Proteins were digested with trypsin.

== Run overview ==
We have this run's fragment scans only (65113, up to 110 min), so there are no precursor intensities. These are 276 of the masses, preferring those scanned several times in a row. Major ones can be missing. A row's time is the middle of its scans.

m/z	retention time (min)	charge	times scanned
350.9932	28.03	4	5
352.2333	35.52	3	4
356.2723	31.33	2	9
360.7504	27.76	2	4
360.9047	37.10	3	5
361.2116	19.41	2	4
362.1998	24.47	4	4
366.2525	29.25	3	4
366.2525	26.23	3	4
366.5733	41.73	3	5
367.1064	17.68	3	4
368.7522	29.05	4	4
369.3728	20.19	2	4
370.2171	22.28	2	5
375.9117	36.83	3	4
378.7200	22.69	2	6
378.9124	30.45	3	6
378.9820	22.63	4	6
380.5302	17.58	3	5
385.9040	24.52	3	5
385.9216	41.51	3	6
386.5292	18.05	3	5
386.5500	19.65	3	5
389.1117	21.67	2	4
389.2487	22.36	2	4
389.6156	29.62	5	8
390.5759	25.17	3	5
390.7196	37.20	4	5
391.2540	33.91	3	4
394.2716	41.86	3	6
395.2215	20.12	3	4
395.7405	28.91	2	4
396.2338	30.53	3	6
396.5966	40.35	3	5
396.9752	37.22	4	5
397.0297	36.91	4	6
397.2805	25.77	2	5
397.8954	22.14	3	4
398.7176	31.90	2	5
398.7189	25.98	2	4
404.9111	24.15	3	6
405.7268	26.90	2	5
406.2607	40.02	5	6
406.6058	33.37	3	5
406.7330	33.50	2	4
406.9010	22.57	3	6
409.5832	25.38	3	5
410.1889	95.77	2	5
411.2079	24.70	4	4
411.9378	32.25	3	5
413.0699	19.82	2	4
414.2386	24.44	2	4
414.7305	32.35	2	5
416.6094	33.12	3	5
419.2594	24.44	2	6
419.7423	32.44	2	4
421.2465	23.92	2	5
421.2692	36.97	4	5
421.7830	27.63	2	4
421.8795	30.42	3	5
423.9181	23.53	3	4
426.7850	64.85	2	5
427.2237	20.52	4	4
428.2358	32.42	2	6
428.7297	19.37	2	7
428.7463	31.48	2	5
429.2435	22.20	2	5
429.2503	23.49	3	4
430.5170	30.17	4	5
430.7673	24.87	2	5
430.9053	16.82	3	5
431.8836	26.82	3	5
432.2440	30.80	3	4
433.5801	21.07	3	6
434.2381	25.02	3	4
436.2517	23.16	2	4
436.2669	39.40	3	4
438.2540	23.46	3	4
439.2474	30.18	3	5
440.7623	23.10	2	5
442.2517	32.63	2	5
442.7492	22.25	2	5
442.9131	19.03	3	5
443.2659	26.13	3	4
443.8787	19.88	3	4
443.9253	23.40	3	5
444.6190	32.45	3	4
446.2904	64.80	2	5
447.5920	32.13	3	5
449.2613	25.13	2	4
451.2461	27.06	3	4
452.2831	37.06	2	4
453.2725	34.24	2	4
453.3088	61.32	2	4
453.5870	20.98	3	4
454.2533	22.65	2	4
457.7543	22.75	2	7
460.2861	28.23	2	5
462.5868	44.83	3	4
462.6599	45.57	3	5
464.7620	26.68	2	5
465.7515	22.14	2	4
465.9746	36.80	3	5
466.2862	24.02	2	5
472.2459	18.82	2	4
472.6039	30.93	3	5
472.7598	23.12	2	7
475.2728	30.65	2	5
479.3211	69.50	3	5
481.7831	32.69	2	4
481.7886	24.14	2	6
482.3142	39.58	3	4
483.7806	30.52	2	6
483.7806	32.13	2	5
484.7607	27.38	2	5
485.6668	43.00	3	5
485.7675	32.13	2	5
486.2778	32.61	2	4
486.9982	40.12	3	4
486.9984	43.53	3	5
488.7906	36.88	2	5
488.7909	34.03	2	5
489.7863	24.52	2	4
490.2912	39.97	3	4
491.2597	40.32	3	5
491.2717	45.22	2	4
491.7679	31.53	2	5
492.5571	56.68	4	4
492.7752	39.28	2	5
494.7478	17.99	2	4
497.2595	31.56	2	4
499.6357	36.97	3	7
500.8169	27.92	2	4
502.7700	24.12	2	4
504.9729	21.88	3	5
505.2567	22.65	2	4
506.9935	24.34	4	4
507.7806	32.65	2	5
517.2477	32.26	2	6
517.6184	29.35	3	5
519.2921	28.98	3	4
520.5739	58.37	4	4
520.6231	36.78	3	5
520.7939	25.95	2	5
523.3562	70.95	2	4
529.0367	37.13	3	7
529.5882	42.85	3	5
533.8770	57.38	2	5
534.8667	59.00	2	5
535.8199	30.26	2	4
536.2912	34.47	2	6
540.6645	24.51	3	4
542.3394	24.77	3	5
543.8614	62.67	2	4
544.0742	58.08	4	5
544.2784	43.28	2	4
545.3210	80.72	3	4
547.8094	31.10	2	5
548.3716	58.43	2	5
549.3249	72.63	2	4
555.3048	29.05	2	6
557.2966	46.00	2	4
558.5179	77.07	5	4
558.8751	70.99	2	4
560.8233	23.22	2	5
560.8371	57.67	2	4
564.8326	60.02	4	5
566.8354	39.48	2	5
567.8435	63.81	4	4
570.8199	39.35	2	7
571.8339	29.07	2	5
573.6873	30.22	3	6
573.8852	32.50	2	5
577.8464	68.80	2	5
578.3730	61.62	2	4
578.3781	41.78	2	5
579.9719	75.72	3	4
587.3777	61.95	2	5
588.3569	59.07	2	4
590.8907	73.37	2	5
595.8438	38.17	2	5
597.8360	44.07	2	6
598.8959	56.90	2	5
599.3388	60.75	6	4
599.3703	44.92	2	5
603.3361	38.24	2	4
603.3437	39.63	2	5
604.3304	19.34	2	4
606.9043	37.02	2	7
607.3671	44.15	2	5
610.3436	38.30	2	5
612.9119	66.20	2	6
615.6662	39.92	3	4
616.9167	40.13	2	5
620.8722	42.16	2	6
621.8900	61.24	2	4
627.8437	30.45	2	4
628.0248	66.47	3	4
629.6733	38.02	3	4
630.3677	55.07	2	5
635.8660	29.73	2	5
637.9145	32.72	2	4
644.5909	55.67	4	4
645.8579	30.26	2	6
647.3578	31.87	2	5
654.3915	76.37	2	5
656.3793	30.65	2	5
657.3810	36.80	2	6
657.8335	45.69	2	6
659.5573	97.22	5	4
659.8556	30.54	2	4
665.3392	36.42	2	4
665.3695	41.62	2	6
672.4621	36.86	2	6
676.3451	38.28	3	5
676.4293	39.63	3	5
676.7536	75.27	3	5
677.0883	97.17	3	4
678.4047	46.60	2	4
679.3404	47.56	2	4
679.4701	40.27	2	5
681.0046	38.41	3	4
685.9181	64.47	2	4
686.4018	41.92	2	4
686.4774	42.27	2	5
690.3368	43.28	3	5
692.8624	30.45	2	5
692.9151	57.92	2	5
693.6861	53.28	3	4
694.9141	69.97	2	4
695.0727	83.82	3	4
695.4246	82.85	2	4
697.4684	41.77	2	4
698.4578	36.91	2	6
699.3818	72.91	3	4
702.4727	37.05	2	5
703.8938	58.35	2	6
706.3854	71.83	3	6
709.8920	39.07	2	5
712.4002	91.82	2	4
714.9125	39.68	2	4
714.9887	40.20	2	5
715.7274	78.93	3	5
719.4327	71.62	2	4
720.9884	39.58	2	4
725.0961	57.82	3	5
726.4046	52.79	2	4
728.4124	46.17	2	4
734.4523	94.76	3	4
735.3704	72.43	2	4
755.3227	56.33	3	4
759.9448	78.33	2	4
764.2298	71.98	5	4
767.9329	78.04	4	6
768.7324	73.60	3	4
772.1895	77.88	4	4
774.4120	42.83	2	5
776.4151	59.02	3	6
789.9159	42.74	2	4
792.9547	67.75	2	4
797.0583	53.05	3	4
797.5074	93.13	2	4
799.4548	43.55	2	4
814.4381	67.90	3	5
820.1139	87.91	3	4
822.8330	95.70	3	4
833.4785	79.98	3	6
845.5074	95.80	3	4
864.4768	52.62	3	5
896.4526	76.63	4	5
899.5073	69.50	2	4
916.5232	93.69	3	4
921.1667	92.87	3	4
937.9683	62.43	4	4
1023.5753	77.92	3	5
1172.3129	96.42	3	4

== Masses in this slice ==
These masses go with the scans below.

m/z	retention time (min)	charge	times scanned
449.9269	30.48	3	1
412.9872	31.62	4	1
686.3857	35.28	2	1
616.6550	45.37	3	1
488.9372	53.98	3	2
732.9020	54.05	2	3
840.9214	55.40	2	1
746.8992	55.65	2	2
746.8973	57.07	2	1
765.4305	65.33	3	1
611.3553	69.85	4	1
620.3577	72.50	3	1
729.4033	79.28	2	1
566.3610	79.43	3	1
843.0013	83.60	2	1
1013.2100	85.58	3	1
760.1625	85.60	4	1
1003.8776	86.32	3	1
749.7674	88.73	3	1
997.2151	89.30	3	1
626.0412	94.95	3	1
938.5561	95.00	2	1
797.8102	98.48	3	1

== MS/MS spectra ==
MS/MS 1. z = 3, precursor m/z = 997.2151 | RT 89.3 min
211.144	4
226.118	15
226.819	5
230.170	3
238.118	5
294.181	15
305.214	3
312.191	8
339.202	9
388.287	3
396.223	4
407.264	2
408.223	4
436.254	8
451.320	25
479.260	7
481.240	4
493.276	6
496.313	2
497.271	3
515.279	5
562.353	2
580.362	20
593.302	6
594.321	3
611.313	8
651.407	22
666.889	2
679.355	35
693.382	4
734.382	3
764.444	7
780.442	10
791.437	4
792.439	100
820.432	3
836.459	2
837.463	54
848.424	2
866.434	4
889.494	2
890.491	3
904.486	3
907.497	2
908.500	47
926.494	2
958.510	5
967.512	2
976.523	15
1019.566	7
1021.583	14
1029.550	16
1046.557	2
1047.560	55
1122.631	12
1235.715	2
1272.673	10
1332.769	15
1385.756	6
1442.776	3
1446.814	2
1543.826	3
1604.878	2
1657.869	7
Peak assignments:
- y1 +K(+304.21), 451.320
- y2 +E, 580.362
- y4 +EA, 780.442
- y5 +G, 837.463
- y6 +A, 908.500
- y7 +I, 1021.583
- y8 +T, 1122.631
- y9 +L, 1235.715
- y10 +P, 1332.769
- y10^2, 666.889
- y11 +N, 1446.814
- y13 +GT, 1604.878
- b1 +(+304.21)-M, 436.254
- b2 +G, 493.276
- b3 +W, 679.355
- b4 +L, 792.439
- b5 +P, 889.494
- b6 +S, 976.523
- b7 +A, 1047.560
- b9 +PQ, 1272.673
- b10 +L, 1385.756
- b11 +G, 1442.776
- b12 +T, 1543.826
- b13 +N, 1657.869
- y2-H2O, 562.353
- y5-NH3, 820.432
- y6-H2O, 890.491
- b6-H2O, 958.510
- b7-H2O, 1029.550
- a4, 764.444
- a7, 1019.566
- int(LP), 211.144
- int(PQ), 226.118
- int(PLT-H2O), 294.181
- int(PLT), 312.191
- int(PQL), 339.202
- int(PQLG), 396.223
- int(PSAPQ), 481.240
- int(PLTIA), 496.313
- int(PQLGT), 497.271
- int(PSAPQL), 594.321
- int(PQLGTN), 611.313
- cleaved tag, 305.214
Peptide: (+304.21)-MGWLPSAPQLGTNPLTIAGEAEK(+304.21)
Certainty: high, 99%
Not ruled out: none close

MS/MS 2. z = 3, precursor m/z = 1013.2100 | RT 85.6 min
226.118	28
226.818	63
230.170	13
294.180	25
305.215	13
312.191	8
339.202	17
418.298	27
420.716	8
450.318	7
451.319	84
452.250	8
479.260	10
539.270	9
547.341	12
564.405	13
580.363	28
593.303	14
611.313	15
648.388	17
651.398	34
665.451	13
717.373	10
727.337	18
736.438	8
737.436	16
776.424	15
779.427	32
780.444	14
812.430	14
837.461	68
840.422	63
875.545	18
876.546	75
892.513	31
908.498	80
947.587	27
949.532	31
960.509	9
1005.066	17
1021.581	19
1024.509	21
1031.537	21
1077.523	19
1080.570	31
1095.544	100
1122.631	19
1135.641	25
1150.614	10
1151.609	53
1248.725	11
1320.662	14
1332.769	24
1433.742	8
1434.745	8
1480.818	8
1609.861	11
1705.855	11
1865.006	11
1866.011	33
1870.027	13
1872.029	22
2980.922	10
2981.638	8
Against scan 1, this peptide measures about 47.98 Da heavier. Shared peaks include that scan's y1, y2, y4, y5, y6, y7, y8 and y10. Shifted by that mass: that scan's b3 to 727.337, b4 to 840.422, b6 to 1024.509, b7 to 1095.544, b9 to 1320.662.
Peak assignments:
- y1 +K(+304.21), 451.319
- y2 +E, 580.363
- y3 +A, 651.398
- y4 +E, 780.444
- y5 +G, 837.461
- y6 +A, 908.498
- y7 +I, 1021.581
- y8 +T, 1122.631
- y10 +PL, 1332.769
- b1 +(+304.21)-M(+15.99), 452.250
- b3 +GW(+31.99), 727.337
- b4 +L, 840.422
- b6 +PS, 1024.509
- b7 +A, 1095.544
- b9 +PQ, 1320.662
- b10 +L, 1433.742
- b13 +GTN, 1705.855
- b4-CH4SO, 776.424
- b6-CH4SO, 960.509
- b7-H2O, 1077.523
- a4, 812.430
- int(PQ), 226.118
- int(PLT-H2O), 294.180
- int(PLT), 312.191
- int(PQL), 339.202
- int(PQLGTN), 611.313
- cleaved tag, 305.215
- b10+i, 1434.745
Peptide: (+304.21)-M(+15.99)GW(+31.99)LPSAPQLGTNPLTIAGEAEK(+304.21)
Certainty: fairly high, 90%
Not ruled out: none close

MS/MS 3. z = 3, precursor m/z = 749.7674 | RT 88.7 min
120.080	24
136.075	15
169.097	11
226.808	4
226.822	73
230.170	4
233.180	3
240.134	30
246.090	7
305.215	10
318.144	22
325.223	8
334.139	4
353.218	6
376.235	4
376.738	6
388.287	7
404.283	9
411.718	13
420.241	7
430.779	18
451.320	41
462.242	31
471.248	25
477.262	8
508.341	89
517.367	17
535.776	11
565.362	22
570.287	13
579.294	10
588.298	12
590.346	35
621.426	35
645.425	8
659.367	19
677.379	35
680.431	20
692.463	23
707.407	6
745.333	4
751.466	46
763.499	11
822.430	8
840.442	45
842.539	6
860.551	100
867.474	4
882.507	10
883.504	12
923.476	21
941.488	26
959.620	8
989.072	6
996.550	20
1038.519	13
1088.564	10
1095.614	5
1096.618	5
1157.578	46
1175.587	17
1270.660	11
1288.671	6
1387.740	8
Peak assignments:
- y1 +K(+304.21), 451.320
- y2 +G, 508.341
- y3 +L, 621.426
- y4 +A, 692.463
- y5 +A, 763.499
- y6 +P, 860.551
- y6^2, 430.779
- y7 +V, 959.620
- b1 +(+304.21)-D, 420.241
- b2 +G, 477.262
- b3 +I, 590.346
- b4 +S, 677.379
- b5 +Y, 840.442
- b6 +T, 941.488
- b7 +F, 1088.564
- b8 +S, 1175.587
- b9 +I, 1288.671
- b10 +V, 1387.740
- b4-H2O, 659.367
- b5-H2O, 822.430
- b6-H2O, 923.476
- b8-H2O, 1157.578
- b9-H2O, 1270.660
- int(PA), 169.097
- int(PAA), 240.134
- int(PAAL), 353.218
- Imm-F, 120.080
- Imm-Y, 136.075
- cleaved tag, 305.215
Peptide: (+304.21)-DGISYTFSIVPAALGK(+304.21)
Certainty: high, 99%
Not ruled out: none close

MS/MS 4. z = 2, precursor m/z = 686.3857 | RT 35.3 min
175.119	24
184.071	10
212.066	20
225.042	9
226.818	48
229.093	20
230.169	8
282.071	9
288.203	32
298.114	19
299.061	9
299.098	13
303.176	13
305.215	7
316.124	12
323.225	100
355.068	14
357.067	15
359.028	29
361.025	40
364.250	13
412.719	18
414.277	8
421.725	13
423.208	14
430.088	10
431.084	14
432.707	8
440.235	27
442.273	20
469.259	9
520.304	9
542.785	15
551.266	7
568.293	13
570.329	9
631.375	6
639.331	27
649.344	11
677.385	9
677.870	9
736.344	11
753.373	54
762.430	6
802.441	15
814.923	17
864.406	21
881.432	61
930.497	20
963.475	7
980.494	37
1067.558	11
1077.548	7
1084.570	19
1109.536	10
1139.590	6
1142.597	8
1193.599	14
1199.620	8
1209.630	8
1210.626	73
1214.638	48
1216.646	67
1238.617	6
Peak assignments:
- y1 +R, 175.119
- y2 +I, 288.203
- y5 +TIE, 631.375
- y7 +GN, 802.441
- y8 +Q, 930.497
- b1 +(+304.21)-H, 442.273
- b2 +Q, 570.329
- b5^2 +GNT, 421.725
- b7 +IE, 1084.570
- b7^2, 542.785
- b5-H2O^2, 412.719
- b6-H2O^2, 469.259
- a1, 414.277
- precursor-H2O^2, 677.385
- precursor-NH3^2, 677.870
- cleaved tag, 305.215
Peptide: (+304.21)-HQGNTIEIR
Certainty: high, 99%
Not ruled out: none close
Probable second peptide in the scan: (+304.21)-NNSLSQEVQNAQHQR (3+), giving y2 303.176, y3 440.235, y4 568.293, y5 639.331, y6 753.373, y7 881.432, y8 980.494, b7 1077.548, y9 1109.536

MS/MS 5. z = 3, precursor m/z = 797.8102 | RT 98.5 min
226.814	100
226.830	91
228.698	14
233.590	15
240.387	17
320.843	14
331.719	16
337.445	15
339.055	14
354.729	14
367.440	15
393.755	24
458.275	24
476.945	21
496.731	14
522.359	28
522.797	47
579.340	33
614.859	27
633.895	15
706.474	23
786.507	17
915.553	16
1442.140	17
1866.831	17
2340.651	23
Peak assignments:
- y2 +AK(+304.21), 522.359
- y4 +AI, 706.474
- b5, 786.507
- b6 +E, 915.553
Peptide: (+304.21)-TPVLAEELAVNLMAIAK(+304.21)
Certainty: fairly high, 90%
Not ruled out: none close

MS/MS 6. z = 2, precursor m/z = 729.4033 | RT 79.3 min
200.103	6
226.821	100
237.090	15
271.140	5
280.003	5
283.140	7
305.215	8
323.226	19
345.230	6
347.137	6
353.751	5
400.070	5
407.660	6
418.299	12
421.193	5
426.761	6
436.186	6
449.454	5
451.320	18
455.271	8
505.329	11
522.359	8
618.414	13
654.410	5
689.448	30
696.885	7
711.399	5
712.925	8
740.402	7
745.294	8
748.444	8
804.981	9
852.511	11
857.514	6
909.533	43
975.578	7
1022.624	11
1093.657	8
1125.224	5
Peak assignments:
- y2 +AM(+15.99), 237.090
- y4 +AQ, 436.186
- b1 +(+304.21)-L, 418.299
- b2 +S, 505.329
- b3 +I, 618.414
- b4 +A, 689.448
- b5 +Y, 852.511
- b6 +G, 909.533
- b7 +I, 1022.624
- b8 +A, 1093.657
- y3-H2O, 347.137
- int(AQA), 271.140
- cleaved tag, 305.215
Peptide: (+304.21)-LSIAYGIAQAM(+15.99)
Certainty: high, 99%
Not ruled out: none close

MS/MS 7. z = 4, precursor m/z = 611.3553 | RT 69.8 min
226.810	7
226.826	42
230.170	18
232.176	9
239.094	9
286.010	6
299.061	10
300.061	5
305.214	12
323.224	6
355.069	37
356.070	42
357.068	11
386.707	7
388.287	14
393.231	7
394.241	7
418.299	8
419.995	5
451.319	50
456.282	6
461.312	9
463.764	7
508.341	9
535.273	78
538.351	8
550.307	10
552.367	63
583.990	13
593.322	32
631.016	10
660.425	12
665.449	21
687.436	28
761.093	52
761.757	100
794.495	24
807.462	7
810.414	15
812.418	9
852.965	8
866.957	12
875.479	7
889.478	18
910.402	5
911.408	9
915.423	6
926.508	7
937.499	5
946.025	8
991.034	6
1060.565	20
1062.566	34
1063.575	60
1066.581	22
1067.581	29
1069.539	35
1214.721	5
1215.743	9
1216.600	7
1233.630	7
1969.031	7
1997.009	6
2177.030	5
Peak assignments:
- y1 +K(+304.21), 451.319
- y2 +T, 552.367
- y3 +I, 665.449
- y4 +E, 794.495
- y6^2 +FK(+304.21), 687.436
- b1 +(+304.21)-R, 461.312
- b7, 1069.539
- b7^2, 535.273
- b8 +F, 1216.600
- b9^3 +K(+304.21), 550.307
- b10^2 +E, 889.478
- b10^3, 593.322
- b11^2 +I, 946.025
- b11^3, 631.016
- cleaved tag, 305.214
Peptide: (+304.21)-RGMTGFDFK(+304.21)EITK(+304.21)
Certainty: high, 99%
Not ruled out: none close

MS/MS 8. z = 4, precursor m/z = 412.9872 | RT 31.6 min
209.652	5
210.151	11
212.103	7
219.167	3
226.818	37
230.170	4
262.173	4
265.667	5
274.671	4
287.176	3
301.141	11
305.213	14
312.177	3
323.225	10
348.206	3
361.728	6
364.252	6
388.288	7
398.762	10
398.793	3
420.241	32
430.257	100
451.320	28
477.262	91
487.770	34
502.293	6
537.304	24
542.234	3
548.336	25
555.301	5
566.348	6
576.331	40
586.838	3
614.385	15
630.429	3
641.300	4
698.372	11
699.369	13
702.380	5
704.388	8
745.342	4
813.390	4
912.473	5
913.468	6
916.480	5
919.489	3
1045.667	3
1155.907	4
Peak assignments:
- y1 +K(+304.21), 451.320
- y2 +D, 566.348
- y3^2 +R, 361.728
- y4^2 +H, 430.257
- y4^3, 287.176
- y5^2 +D, 487.770
- y6^2 +V, 537.304
- y7^2 +V, 586.838
- b1 +(+304.21)-D, 420.241
- b2 +G, 477.262
- b3 +V, 576.331
- y2-H2O^2, 274.671
- a3, 548.336
- cleaved tag, 305.213
Peptide: (+304.21)-DGVVDHRDK(+304.21)
Certainty: high, 99%
Not ruled out: none close

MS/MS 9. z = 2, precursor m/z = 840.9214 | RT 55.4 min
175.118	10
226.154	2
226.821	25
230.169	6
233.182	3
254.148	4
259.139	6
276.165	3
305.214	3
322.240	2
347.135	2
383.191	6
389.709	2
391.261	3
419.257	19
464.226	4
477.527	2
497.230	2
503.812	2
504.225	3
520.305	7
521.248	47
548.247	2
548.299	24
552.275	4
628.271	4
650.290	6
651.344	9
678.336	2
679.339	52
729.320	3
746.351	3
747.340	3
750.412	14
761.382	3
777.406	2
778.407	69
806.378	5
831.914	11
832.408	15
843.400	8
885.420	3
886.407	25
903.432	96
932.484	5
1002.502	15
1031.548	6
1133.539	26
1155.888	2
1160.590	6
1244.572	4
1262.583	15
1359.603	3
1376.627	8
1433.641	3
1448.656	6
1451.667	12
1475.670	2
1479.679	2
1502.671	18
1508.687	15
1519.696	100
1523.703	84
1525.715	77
Peak assignments:
- y1 +R, 175.118
- y2 +T, 276.165
- y4 +GM, 464.226
- y5 +G, 521.248
- y6 +E, 650.290
- y8 +GV, 806.378
- y9 +P, 903.432
- y10 +V, 1002.502
- y11 +M, 1133.539
- y12 +E, 1262.583
- b1 +(+304.21)-N, 419.257
- b2 +E, 548.299
- b3 +M, 679.339
- b4 +V, 778.407
- b6 +PG, 932.484
- b7 +V, 1031.548
- b8 +E, 1160.590
- y2-NH3, 259.139
- y5-NH3, 504.225
- y9-H2O, 885.420
- y9-NH3, 886.407
- y12-H2O, 1244.572
- b4-NH3, 761.382
- a1, 391.261
- a2, 520.305
- a3, 651.344
- a4, 750.412
- precursor-H2O^2, 831.914
- precursor-NH3^2, 832.408
- int(VPG), 254.148
- int(GGMT), 347.135
- int(PGVE), 383.191
- int(PGVEGG), 497.230
- cleaved tag, 305.214
Peptide: (+304.21)-NEMVPGVEGGMTR
Certainty: high, 99%
Not ruled out: none close

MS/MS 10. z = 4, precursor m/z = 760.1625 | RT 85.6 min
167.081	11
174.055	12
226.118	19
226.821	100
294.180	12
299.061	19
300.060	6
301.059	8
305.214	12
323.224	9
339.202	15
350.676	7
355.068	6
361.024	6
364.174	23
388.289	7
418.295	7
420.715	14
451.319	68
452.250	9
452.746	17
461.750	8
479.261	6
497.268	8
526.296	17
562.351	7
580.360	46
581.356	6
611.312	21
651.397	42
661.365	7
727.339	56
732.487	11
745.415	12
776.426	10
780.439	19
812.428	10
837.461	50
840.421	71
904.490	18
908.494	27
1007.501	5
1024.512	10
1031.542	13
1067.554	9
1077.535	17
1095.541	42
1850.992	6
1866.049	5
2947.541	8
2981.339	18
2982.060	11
Same neutral mass as scan 2, at another charge and at about the same time. The peaks in common include scan 2's b6, b7, y1, y2, y3, y4, y5 and y6.
Peak assignments:
- y1 +K(+304.21), 451.319
- y2 +E, 580.360
- y3 +A, 651.397
- y4 +E, 780.439
- y5 +G, 837.461
- y6 +A, 908.494
- b1 +(+304.21)-M(+15.99), 452.250
- b3 +GW(+31.99), 727.339
- b4 +L, 840.421
- b6 +PS, 1024.512
- b7 +A, 1095.541
- y2-H2O, 562.351
- b4-CH4SO, 776.426
- b7-CH4SO, 1031.542
- b7-H2O, 1077.535
- a4, 812.428
- a7, 1067.554
- int(PQ), 226.118
- int(PQL), 339.202
- int(PQLGT), 497.268
- int(PQLGTN), 611.312
- cleaved tag, 305.214
Peptide: (+304.21)-M(+15.99)GW(+31.99)LPSAPQLGTNPLTIAGEAEK(+304.21)
Certainty: fairly high, 90%
Not ruled out: none close

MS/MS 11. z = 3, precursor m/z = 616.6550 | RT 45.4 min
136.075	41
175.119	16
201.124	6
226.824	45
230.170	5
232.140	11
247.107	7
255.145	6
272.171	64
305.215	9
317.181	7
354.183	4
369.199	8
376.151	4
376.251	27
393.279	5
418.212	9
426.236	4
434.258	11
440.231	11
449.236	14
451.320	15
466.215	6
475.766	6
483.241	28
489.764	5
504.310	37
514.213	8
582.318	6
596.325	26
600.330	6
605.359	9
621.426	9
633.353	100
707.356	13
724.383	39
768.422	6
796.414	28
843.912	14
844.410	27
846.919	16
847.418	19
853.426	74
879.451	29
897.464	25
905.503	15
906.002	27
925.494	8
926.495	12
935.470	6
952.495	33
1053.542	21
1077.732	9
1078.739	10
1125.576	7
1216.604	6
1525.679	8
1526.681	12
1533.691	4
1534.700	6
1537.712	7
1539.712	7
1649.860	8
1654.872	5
Peak assignments: no ion series assigned
Peptide: no reliable match

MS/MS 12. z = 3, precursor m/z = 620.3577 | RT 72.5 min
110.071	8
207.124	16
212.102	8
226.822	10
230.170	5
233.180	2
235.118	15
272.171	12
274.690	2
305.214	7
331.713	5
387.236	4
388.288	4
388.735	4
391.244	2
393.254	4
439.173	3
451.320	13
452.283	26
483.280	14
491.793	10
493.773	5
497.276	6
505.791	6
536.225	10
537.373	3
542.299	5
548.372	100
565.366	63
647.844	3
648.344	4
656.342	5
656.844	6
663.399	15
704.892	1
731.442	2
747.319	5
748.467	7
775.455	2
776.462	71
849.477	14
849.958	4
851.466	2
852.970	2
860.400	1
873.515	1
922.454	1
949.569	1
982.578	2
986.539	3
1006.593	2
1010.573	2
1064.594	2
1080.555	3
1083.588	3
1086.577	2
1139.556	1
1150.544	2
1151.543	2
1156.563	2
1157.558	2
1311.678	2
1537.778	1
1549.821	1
Peak assignments:
- y1 +K(+304.21), 451.320
- y2 +P, 548.372
- y2^2, 274.690
- y3 +D, 663.399
- y4 +W, 849.477
- y5 +H, 986.539
- y5^2, 493.773
- y6 +P, 1083.588
- y6^2, 542.299
- y8^2 +PN, 647.844
- b1 +(+304.21)-F, 452.283
- b2 +L, 565.366
- b4 +PN, 776.462
- b5 +P, 873.515
- b6 +H, 1010.573
- b6^2, 505.791
- b8 +WD, 1311.678
- b8^2, 656.342
- b6-NH3^2, 497.276
- a2, 537.373
- a4, 748.467
- a6, 982.578
- int(PH-CO), 207.124
- int(PN), 212.102
- int(PH), 235.118
- int(HWD), 439.173
- int(PHWD), 536.225
- int(PNPHWD), 747.319
- Imm-H, 110.071
- cleaved tag, 305.214
- y8^2+i, 648.344
- b8^2+i, 656.844
Peptide: (+304.21)-FLPNPHWDPK(+304.21)
Certainty: fairly high, 90%
Not ruled out: none close

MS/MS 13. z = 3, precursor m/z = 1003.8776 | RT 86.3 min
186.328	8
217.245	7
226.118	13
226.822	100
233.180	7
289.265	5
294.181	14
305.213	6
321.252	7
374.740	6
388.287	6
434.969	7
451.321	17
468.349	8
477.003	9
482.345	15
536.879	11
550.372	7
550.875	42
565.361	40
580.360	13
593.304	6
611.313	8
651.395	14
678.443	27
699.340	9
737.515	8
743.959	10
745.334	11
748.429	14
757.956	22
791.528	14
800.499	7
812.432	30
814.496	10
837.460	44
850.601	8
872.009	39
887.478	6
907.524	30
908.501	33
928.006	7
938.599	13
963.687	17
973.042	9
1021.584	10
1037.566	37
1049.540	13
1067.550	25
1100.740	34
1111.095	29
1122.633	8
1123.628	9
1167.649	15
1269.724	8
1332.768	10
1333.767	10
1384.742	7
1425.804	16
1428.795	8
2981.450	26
Compared with scan 1, this peptide measures about 19.99 Da heavier. Shared peaks include scan 1's y1, y2, y5, y6, y7, y8 and y10. Shifted by that mass: that scan's b3 to 699.340, b4 to 812.432, b7 to 1067.550.
Peak assignments:
- y1 +K(+304.21), 451.321
- y2 +E, 580.360
- y3 +A, 651.395
- y5 +GE, 837.460
- y6 +A, 908.501
- y7 +I, 1021.584
- y8 +T, 1122.633
- y10 +PL, 1332.768
- b3 +(+304.21)-M(+15.99)GW(+3.99), 699.340
- b4 +L, 812.432
- b7 +PSA, 1067.550
- y11-H2O, 1428.795
- b4-CH4SO, 748.429
- b7-H2O, 1049.540
- int(PQLGTN), 611.313
- cleaved tag, 305.213
- y8+i, 1123.628
- y10+i, 1333.767
Peptide: (+304.21)-M(+15.99)GW(+3.99)LPSAPQLGTNPLTIAGEAEK(+304.21)
Certainty: fairly high, 90%
Not ruled out: none close

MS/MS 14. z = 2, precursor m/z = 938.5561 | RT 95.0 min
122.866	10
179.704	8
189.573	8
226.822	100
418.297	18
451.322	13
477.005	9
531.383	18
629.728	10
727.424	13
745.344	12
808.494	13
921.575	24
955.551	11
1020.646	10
Peak assignments:
- y1 +K(+304.21), 451.322
- y3 +EF, 727.424
- y5 +VE, 955.551
- b1 +(+304.21)-L, 418.297
- b2 +I, 531.383
- b4 +NY, 808.494
- b5 +L, 921.575
- b6 +V, 1020.646
Peptide: (+304.21)-LINYLVEEFK(+304.21)
Certainty: high, 99%
Not ruled out: none close

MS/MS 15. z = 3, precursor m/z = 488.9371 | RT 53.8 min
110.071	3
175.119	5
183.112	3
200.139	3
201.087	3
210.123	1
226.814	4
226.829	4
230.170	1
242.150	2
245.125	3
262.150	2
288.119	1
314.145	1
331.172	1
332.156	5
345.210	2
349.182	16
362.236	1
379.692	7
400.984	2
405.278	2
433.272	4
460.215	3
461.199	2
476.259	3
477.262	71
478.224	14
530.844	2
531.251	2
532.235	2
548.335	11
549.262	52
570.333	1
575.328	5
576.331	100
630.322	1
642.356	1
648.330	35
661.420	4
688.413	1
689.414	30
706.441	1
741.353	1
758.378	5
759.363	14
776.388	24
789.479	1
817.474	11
Peak assignments:
- y1 +R, 175.119
- y2 +S, 262.150
- y3 +S, 349.182
- y4 +E, 478.224
- y5 +A, 549.262
- y6 +V, 648.330
- y7 +Q, 776.388
- b1 +(+304.21)-G, 362.236
- b2 +D, 477.262
- b3 +V, 576.331
- b4 +I, 689.414
- b5 +Q, 817.474
- y2-NH3, 245.125
- y3-H2O, 331.172
- y3-NH3, 332.156
- y4-H2O, 460.215
- y4-NH3, 461.199
- y5-H2O, 531.251
- y5-NH3, 532.235
- y6-H2O, 630.322
- y7-H2O, 758.378
- y7-NH3, 759.363
- y7-H2O^2, 379.692
- a3, 548.335
- a4, 661.420
- a5, 789.479
- int(AE), 201.087
- int(IQ), 242.150
- int(AES), 288.119
Peptide: (+304.21)-GDVIQVAESSR
Certainty: high, 99%
Not ruled out: none close

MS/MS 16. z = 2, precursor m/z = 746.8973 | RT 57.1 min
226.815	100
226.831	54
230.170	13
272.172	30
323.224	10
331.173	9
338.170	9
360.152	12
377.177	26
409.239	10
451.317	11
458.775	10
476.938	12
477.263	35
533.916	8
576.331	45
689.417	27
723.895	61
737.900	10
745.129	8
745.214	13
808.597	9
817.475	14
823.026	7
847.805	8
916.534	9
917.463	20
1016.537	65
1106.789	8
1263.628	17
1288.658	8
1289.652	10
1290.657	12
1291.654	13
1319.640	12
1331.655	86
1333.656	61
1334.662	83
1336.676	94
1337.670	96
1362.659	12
Peak assignments:
- y3 +S(+27.99)SR, 377.177
- y8, 917.463
- y9 +V, 1016.537
- b2 +(+304.21)-GD, 477.263
- b3 +V, 576.331
- b4 +I, 689.417
- b5 +Q, 817.475
- b6 +V, 916.534
- y3-NH3, 360.152
- precursor-H2O^2, 737.900
Peptide: (+304.21)-GDVIQVAES(+27.99)SR
Certainty: low, 45%
Not ruled out: (+304.21)-GDVIQVAESS(+27.99)R [low, 45%]

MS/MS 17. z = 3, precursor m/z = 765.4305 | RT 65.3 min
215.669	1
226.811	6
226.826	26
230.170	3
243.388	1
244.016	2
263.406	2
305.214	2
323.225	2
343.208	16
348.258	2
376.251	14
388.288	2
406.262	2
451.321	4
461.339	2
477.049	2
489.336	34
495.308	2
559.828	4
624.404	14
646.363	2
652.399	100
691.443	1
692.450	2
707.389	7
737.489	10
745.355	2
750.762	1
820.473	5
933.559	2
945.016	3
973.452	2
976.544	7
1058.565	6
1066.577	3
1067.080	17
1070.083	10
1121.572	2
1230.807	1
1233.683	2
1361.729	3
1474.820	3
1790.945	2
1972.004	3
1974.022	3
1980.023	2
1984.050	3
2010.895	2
Peak assignments:
- y3 +APR, 343.208
- y6^2 +VK(+304.21)D, 495.308
- y7^2 +E, 559.828
- y8 +D, 1233.683
- y9 +Q, 1361.729
- y10 +I, 1474.820
- y14^2, 945.016
- b1 +(+304.21)-T, 406.262
- b4 +TAE, 707.389
- b5 +I, 820.473
- b6 +I, 933.559
- b12^2, 976.544
- cleaved tag, 305.214
Peptide: (+304.21)-TTAEIIQDEVK(+304.21)DAPR
Certainty: high, 99%
Not ruled out: none close

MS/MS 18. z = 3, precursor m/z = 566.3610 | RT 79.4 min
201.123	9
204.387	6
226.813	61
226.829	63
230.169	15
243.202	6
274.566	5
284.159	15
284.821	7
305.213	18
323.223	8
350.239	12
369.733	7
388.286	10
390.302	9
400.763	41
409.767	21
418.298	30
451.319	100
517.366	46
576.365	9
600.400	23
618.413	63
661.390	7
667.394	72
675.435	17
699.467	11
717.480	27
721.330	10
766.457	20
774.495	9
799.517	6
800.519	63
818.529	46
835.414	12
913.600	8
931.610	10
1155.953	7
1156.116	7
Peak assignments:
- y1 +K(+304.21), 451.319
- y3 +TD, 667.394
- y4 +V, 766.457
- b1 +(+304.21)-I, 418.298
- b2 +V, 517.366
- b3 +T, 618.413
- b4 +V, 717.480
- b5 +T, 818.529
- b6 +L, 931.610
- b3-H2O, 600.400
- b4-H2O, 699.467
- b5-H2O, 800.519
- b6-H2O, 913.600
- a1, 390.302
- int(VT), 201.123
- cleaved tag, 305.213
Peptide: (+304.21)-IVTVTLVTDK(+304.21)
Certainty: high, 99%
Not ruled out: none close

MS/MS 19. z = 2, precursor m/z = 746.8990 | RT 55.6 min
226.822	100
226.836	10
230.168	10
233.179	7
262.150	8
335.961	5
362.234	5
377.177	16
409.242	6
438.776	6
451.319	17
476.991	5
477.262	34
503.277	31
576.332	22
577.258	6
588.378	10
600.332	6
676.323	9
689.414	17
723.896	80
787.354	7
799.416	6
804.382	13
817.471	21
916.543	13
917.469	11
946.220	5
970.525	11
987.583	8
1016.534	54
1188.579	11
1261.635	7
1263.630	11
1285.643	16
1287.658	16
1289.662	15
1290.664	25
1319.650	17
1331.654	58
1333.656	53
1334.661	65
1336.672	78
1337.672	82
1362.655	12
Relative to scan 15, the neutral mass is about 27.99 Da heavier. Shared peaks include that scan's b1, b2, b3, b4, b5 and y2. Moved by the same mass: that scan's y3 to 377.177, y5 to 577.258, y6 to 676.323, y7 to 804.382.
Peak assignments:
- y2 +SR, 262.150
- y3 +S(+27.99), 377.177
- y5 +AE, 577.258
- y6 +V, 676.323
- y7 +Q, 804.382
- y8 +I, 917.469
- y9 +V, 1016.534
- b1 +(+304.21)-G, 362.234
- b2 +D, 477.262
- b3 +V, 576.332
- b4 +I, 689.414
- b5 +Q, 817.471
- b6 +V, 916.543
- b7 +A, 987.583
- y7-NH3, 787.354
Peptide: (+304.21)-GDVIQVAES(+27.99)SR
Certainty: medium, 75%
Not ruled out: (+304.21)-GDVIQVAESS(+27.99)R [very low, 15%]

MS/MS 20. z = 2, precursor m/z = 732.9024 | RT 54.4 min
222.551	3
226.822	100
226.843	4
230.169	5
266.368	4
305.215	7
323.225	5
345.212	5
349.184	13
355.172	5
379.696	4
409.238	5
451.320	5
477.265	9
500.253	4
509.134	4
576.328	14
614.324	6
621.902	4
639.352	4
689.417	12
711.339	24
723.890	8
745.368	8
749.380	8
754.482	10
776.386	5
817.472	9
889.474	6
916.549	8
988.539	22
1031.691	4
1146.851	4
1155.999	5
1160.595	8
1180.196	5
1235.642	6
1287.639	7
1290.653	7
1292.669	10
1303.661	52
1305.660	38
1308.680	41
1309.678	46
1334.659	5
The same neutral mass as scan 15, at another charge. Shared peaks include that scan's b2, b3, b4, b5, y3 and y7.
Peak assignments:
- y3 +SSR, 349.184
- y7, 776.386
- y8 +I, 889.474
- y9 +V, 988.539
- b2 +(+304.21)-GD, 477.265
- b3 +V, 576.328
- b4 +I, 689.417
- b5 +Q, 817.472
- b6 +V, 916.549
- y7-H2O^2, 379.696
- precursor-H2O^2, 723.890
- cleaved tag, 305.215
Peptide: (+304.21)-GDVIQVAESSR
Certainty: high, 99%
Not ruled out: none close

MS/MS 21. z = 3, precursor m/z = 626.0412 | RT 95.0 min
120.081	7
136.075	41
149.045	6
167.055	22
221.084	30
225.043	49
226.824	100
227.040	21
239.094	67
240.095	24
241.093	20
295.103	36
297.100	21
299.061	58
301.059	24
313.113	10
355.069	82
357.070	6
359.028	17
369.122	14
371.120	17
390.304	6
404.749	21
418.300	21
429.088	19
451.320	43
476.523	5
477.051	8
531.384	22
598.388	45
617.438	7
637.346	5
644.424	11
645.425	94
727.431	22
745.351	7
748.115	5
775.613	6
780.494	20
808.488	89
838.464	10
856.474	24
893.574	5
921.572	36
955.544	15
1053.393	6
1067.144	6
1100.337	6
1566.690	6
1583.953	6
The same neutral mass as scan 14, at another charge and at about the same time. Shared peaks include that scan's b1, b2, b4, b5, y1, y3 and y5.
Peak assignments:
- y1 +K(+304.21), 451.320
- y2 +F, 598.388
- y3 +E, 727.431
- y4 +E, 856.474
- y5 +V, 955.544
- b1 +(+304.21)-L, 418.300
- b2 +I, 531.384
- b3 +N, 645.425
- b4 +Y, 808.488
- b5 +L, 921.572
- y4-H2O, 838.464
- a1, 390.304
- a4, 780.494
- a5, 893.574
- Imm-F, 120.081
- Imm-Y, 136.075
Peptide: (+304.21)-LINYLVEEFK(+304.21)
Certainty: high, 99%
Not ruled out: none close

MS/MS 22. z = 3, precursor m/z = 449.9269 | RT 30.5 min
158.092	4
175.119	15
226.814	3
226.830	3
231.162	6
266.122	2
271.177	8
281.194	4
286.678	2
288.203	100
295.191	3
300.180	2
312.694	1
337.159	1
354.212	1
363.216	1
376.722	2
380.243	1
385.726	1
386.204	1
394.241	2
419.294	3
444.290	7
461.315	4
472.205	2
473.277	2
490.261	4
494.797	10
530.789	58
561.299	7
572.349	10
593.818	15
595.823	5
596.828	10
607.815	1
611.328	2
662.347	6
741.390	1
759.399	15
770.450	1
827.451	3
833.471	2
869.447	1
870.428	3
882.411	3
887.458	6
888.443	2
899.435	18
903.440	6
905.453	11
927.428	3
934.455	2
Peak assignments:
- y1 +R, 175.119
- y2 +L, 288.203
- y4 +SD, 490.261
- y5 +A, 561.299
- y6 +T, 662.347
- y7 +P, 759.399
- y8 +Q, 887.458
- b1 +(+304.21)-R, 461.315
- b1^2, 231.162
- b2^2 +Q, 295.191
- b4^2 +PT, 394.241
- b6^2 +AS, 473.277
- b7^2 +D, 530.789
- y1-NH3, 158.092
- y2-NH3, 271.177
- y3-NH3, 386.204
- y7-H2O, 741.390
- y8-H2O, 869.447
- y8-NH3, 870.428
- b2-NH3, 572.349
- b2-NH3^2, 286.678
- b4-NH3, 770.450
- b4-NH3^2, 385.726
- int(PTASD), 472.205
Peptide: (+304.21)-RQPTASDLR
Certainty: high, 99%
Not ruled out: none close

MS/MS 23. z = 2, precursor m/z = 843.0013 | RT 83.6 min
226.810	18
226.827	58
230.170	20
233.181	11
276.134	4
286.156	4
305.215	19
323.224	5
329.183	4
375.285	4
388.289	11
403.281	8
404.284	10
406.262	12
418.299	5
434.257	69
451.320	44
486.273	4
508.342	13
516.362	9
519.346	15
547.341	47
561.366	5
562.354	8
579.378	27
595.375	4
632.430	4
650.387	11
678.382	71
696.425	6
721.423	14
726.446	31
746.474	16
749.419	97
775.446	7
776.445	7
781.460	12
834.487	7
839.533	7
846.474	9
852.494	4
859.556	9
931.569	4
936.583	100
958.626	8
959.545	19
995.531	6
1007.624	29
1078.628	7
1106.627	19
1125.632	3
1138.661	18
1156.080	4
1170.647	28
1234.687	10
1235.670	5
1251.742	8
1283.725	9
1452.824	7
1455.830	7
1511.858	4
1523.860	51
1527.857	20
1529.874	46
Peak assignments:
- y1 +K(+304.21), 451.320
- y2 +Q, 579.378
- y3 +F, 726.446
- y4 +L, 839.533
- y5 +P, 936.583
- y6 +A, 1007.624
- y7 +M, 1138.661
- y8 +I, 1251.742
- b1 +(+304.21)-E, 434.257
- b2 +I, 547.341
- b3 +M, 678.382
- b4 +A, 749.419
- b5 +P, 846.474
- b7 +LF, 1106.627
- b8 +Q, 1234.687
- y2-H2O, 561.366
- y2-NH3, 562.354
- a1, 406.262
- a2, 519.346
- a3, 650.387
- a4, 721.423
- a7, 1078.628
- precursor-NH3^2, 834.487
- int(FQ), 276.134
- int(PLFQ), 486.273
- cleaved tag, 305.215
Peptide: (+304.21)-EIMAPLFQK(+304.21)
Certainty: high, 99%
Not ruled out: none close

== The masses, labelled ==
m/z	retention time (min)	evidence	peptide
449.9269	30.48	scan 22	(+304.21)-RQPTASDLR
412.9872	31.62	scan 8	(+304.21)-DGVVDHRDK(+304.21)
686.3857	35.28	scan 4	(+304.21)-HQGNTIEIR
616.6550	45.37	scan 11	unassigned
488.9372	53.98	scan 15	(+304.21)-GDVIQVAESSR
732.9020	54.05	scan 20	(+304.21)-GDVIQVAESSR
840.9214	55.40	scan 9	(+304.21)-NEMVPGVEGGMTR
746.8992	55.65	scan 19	(+304.21)-GDVIQVAES(+27.99)SR (site uncertain)
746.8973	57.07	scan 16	(+304.21)-GDVIQVAES(+27.99)SR (site uncertain)
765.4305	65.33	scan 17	(+304.21)-TTAEIIQDEVK(+304.21)DAPR
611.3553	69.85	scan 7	(+304.21)-RGMTGFDFK(+304.21)EITK(+304.21)
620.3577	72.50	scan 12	(+304.21)-FLPNPHWDPK(+304.21)
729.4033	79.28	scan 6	(+304.21)-LSIAYGIAQAM(+15.99)
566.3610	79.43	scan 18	(+304.21)-IVTVTLVTDK(+304.21)
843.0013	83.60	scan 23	(+304.21)-EIMAPLFQK(+304.21)
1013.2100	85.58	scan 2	(+304.21)-M(+15.99)GW(+31.99)LPSAPQLGTNPLTIAGEAEK(+304.21)
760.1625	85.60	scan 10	(+304.21)-M(+15.99)GW(+31.99)LPSAPQLGTNPLTIAGEAEK(+304.21)
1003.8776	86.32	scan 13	(+304.21)-M(+15.99)GW(+3.99)LPSAPQLGTNPLTIAGEAEK(+304.21)
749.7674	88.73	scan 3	(+304.21)-DGISYTFSIVPAALGK(+304.21)
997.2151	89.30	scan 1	(+304.21)-MGWLPSAPQLGTNPLTIAGEAEK(+304.21)
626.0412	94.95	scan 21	(+304.21)-LINYLVEEFK(+304.21)
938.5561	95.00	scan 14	(+304.21)-LINYLVEEFK(+304.21)
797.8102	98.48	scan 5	(+304.21)-TPVLAEELAVNLMAIAK(+304.21)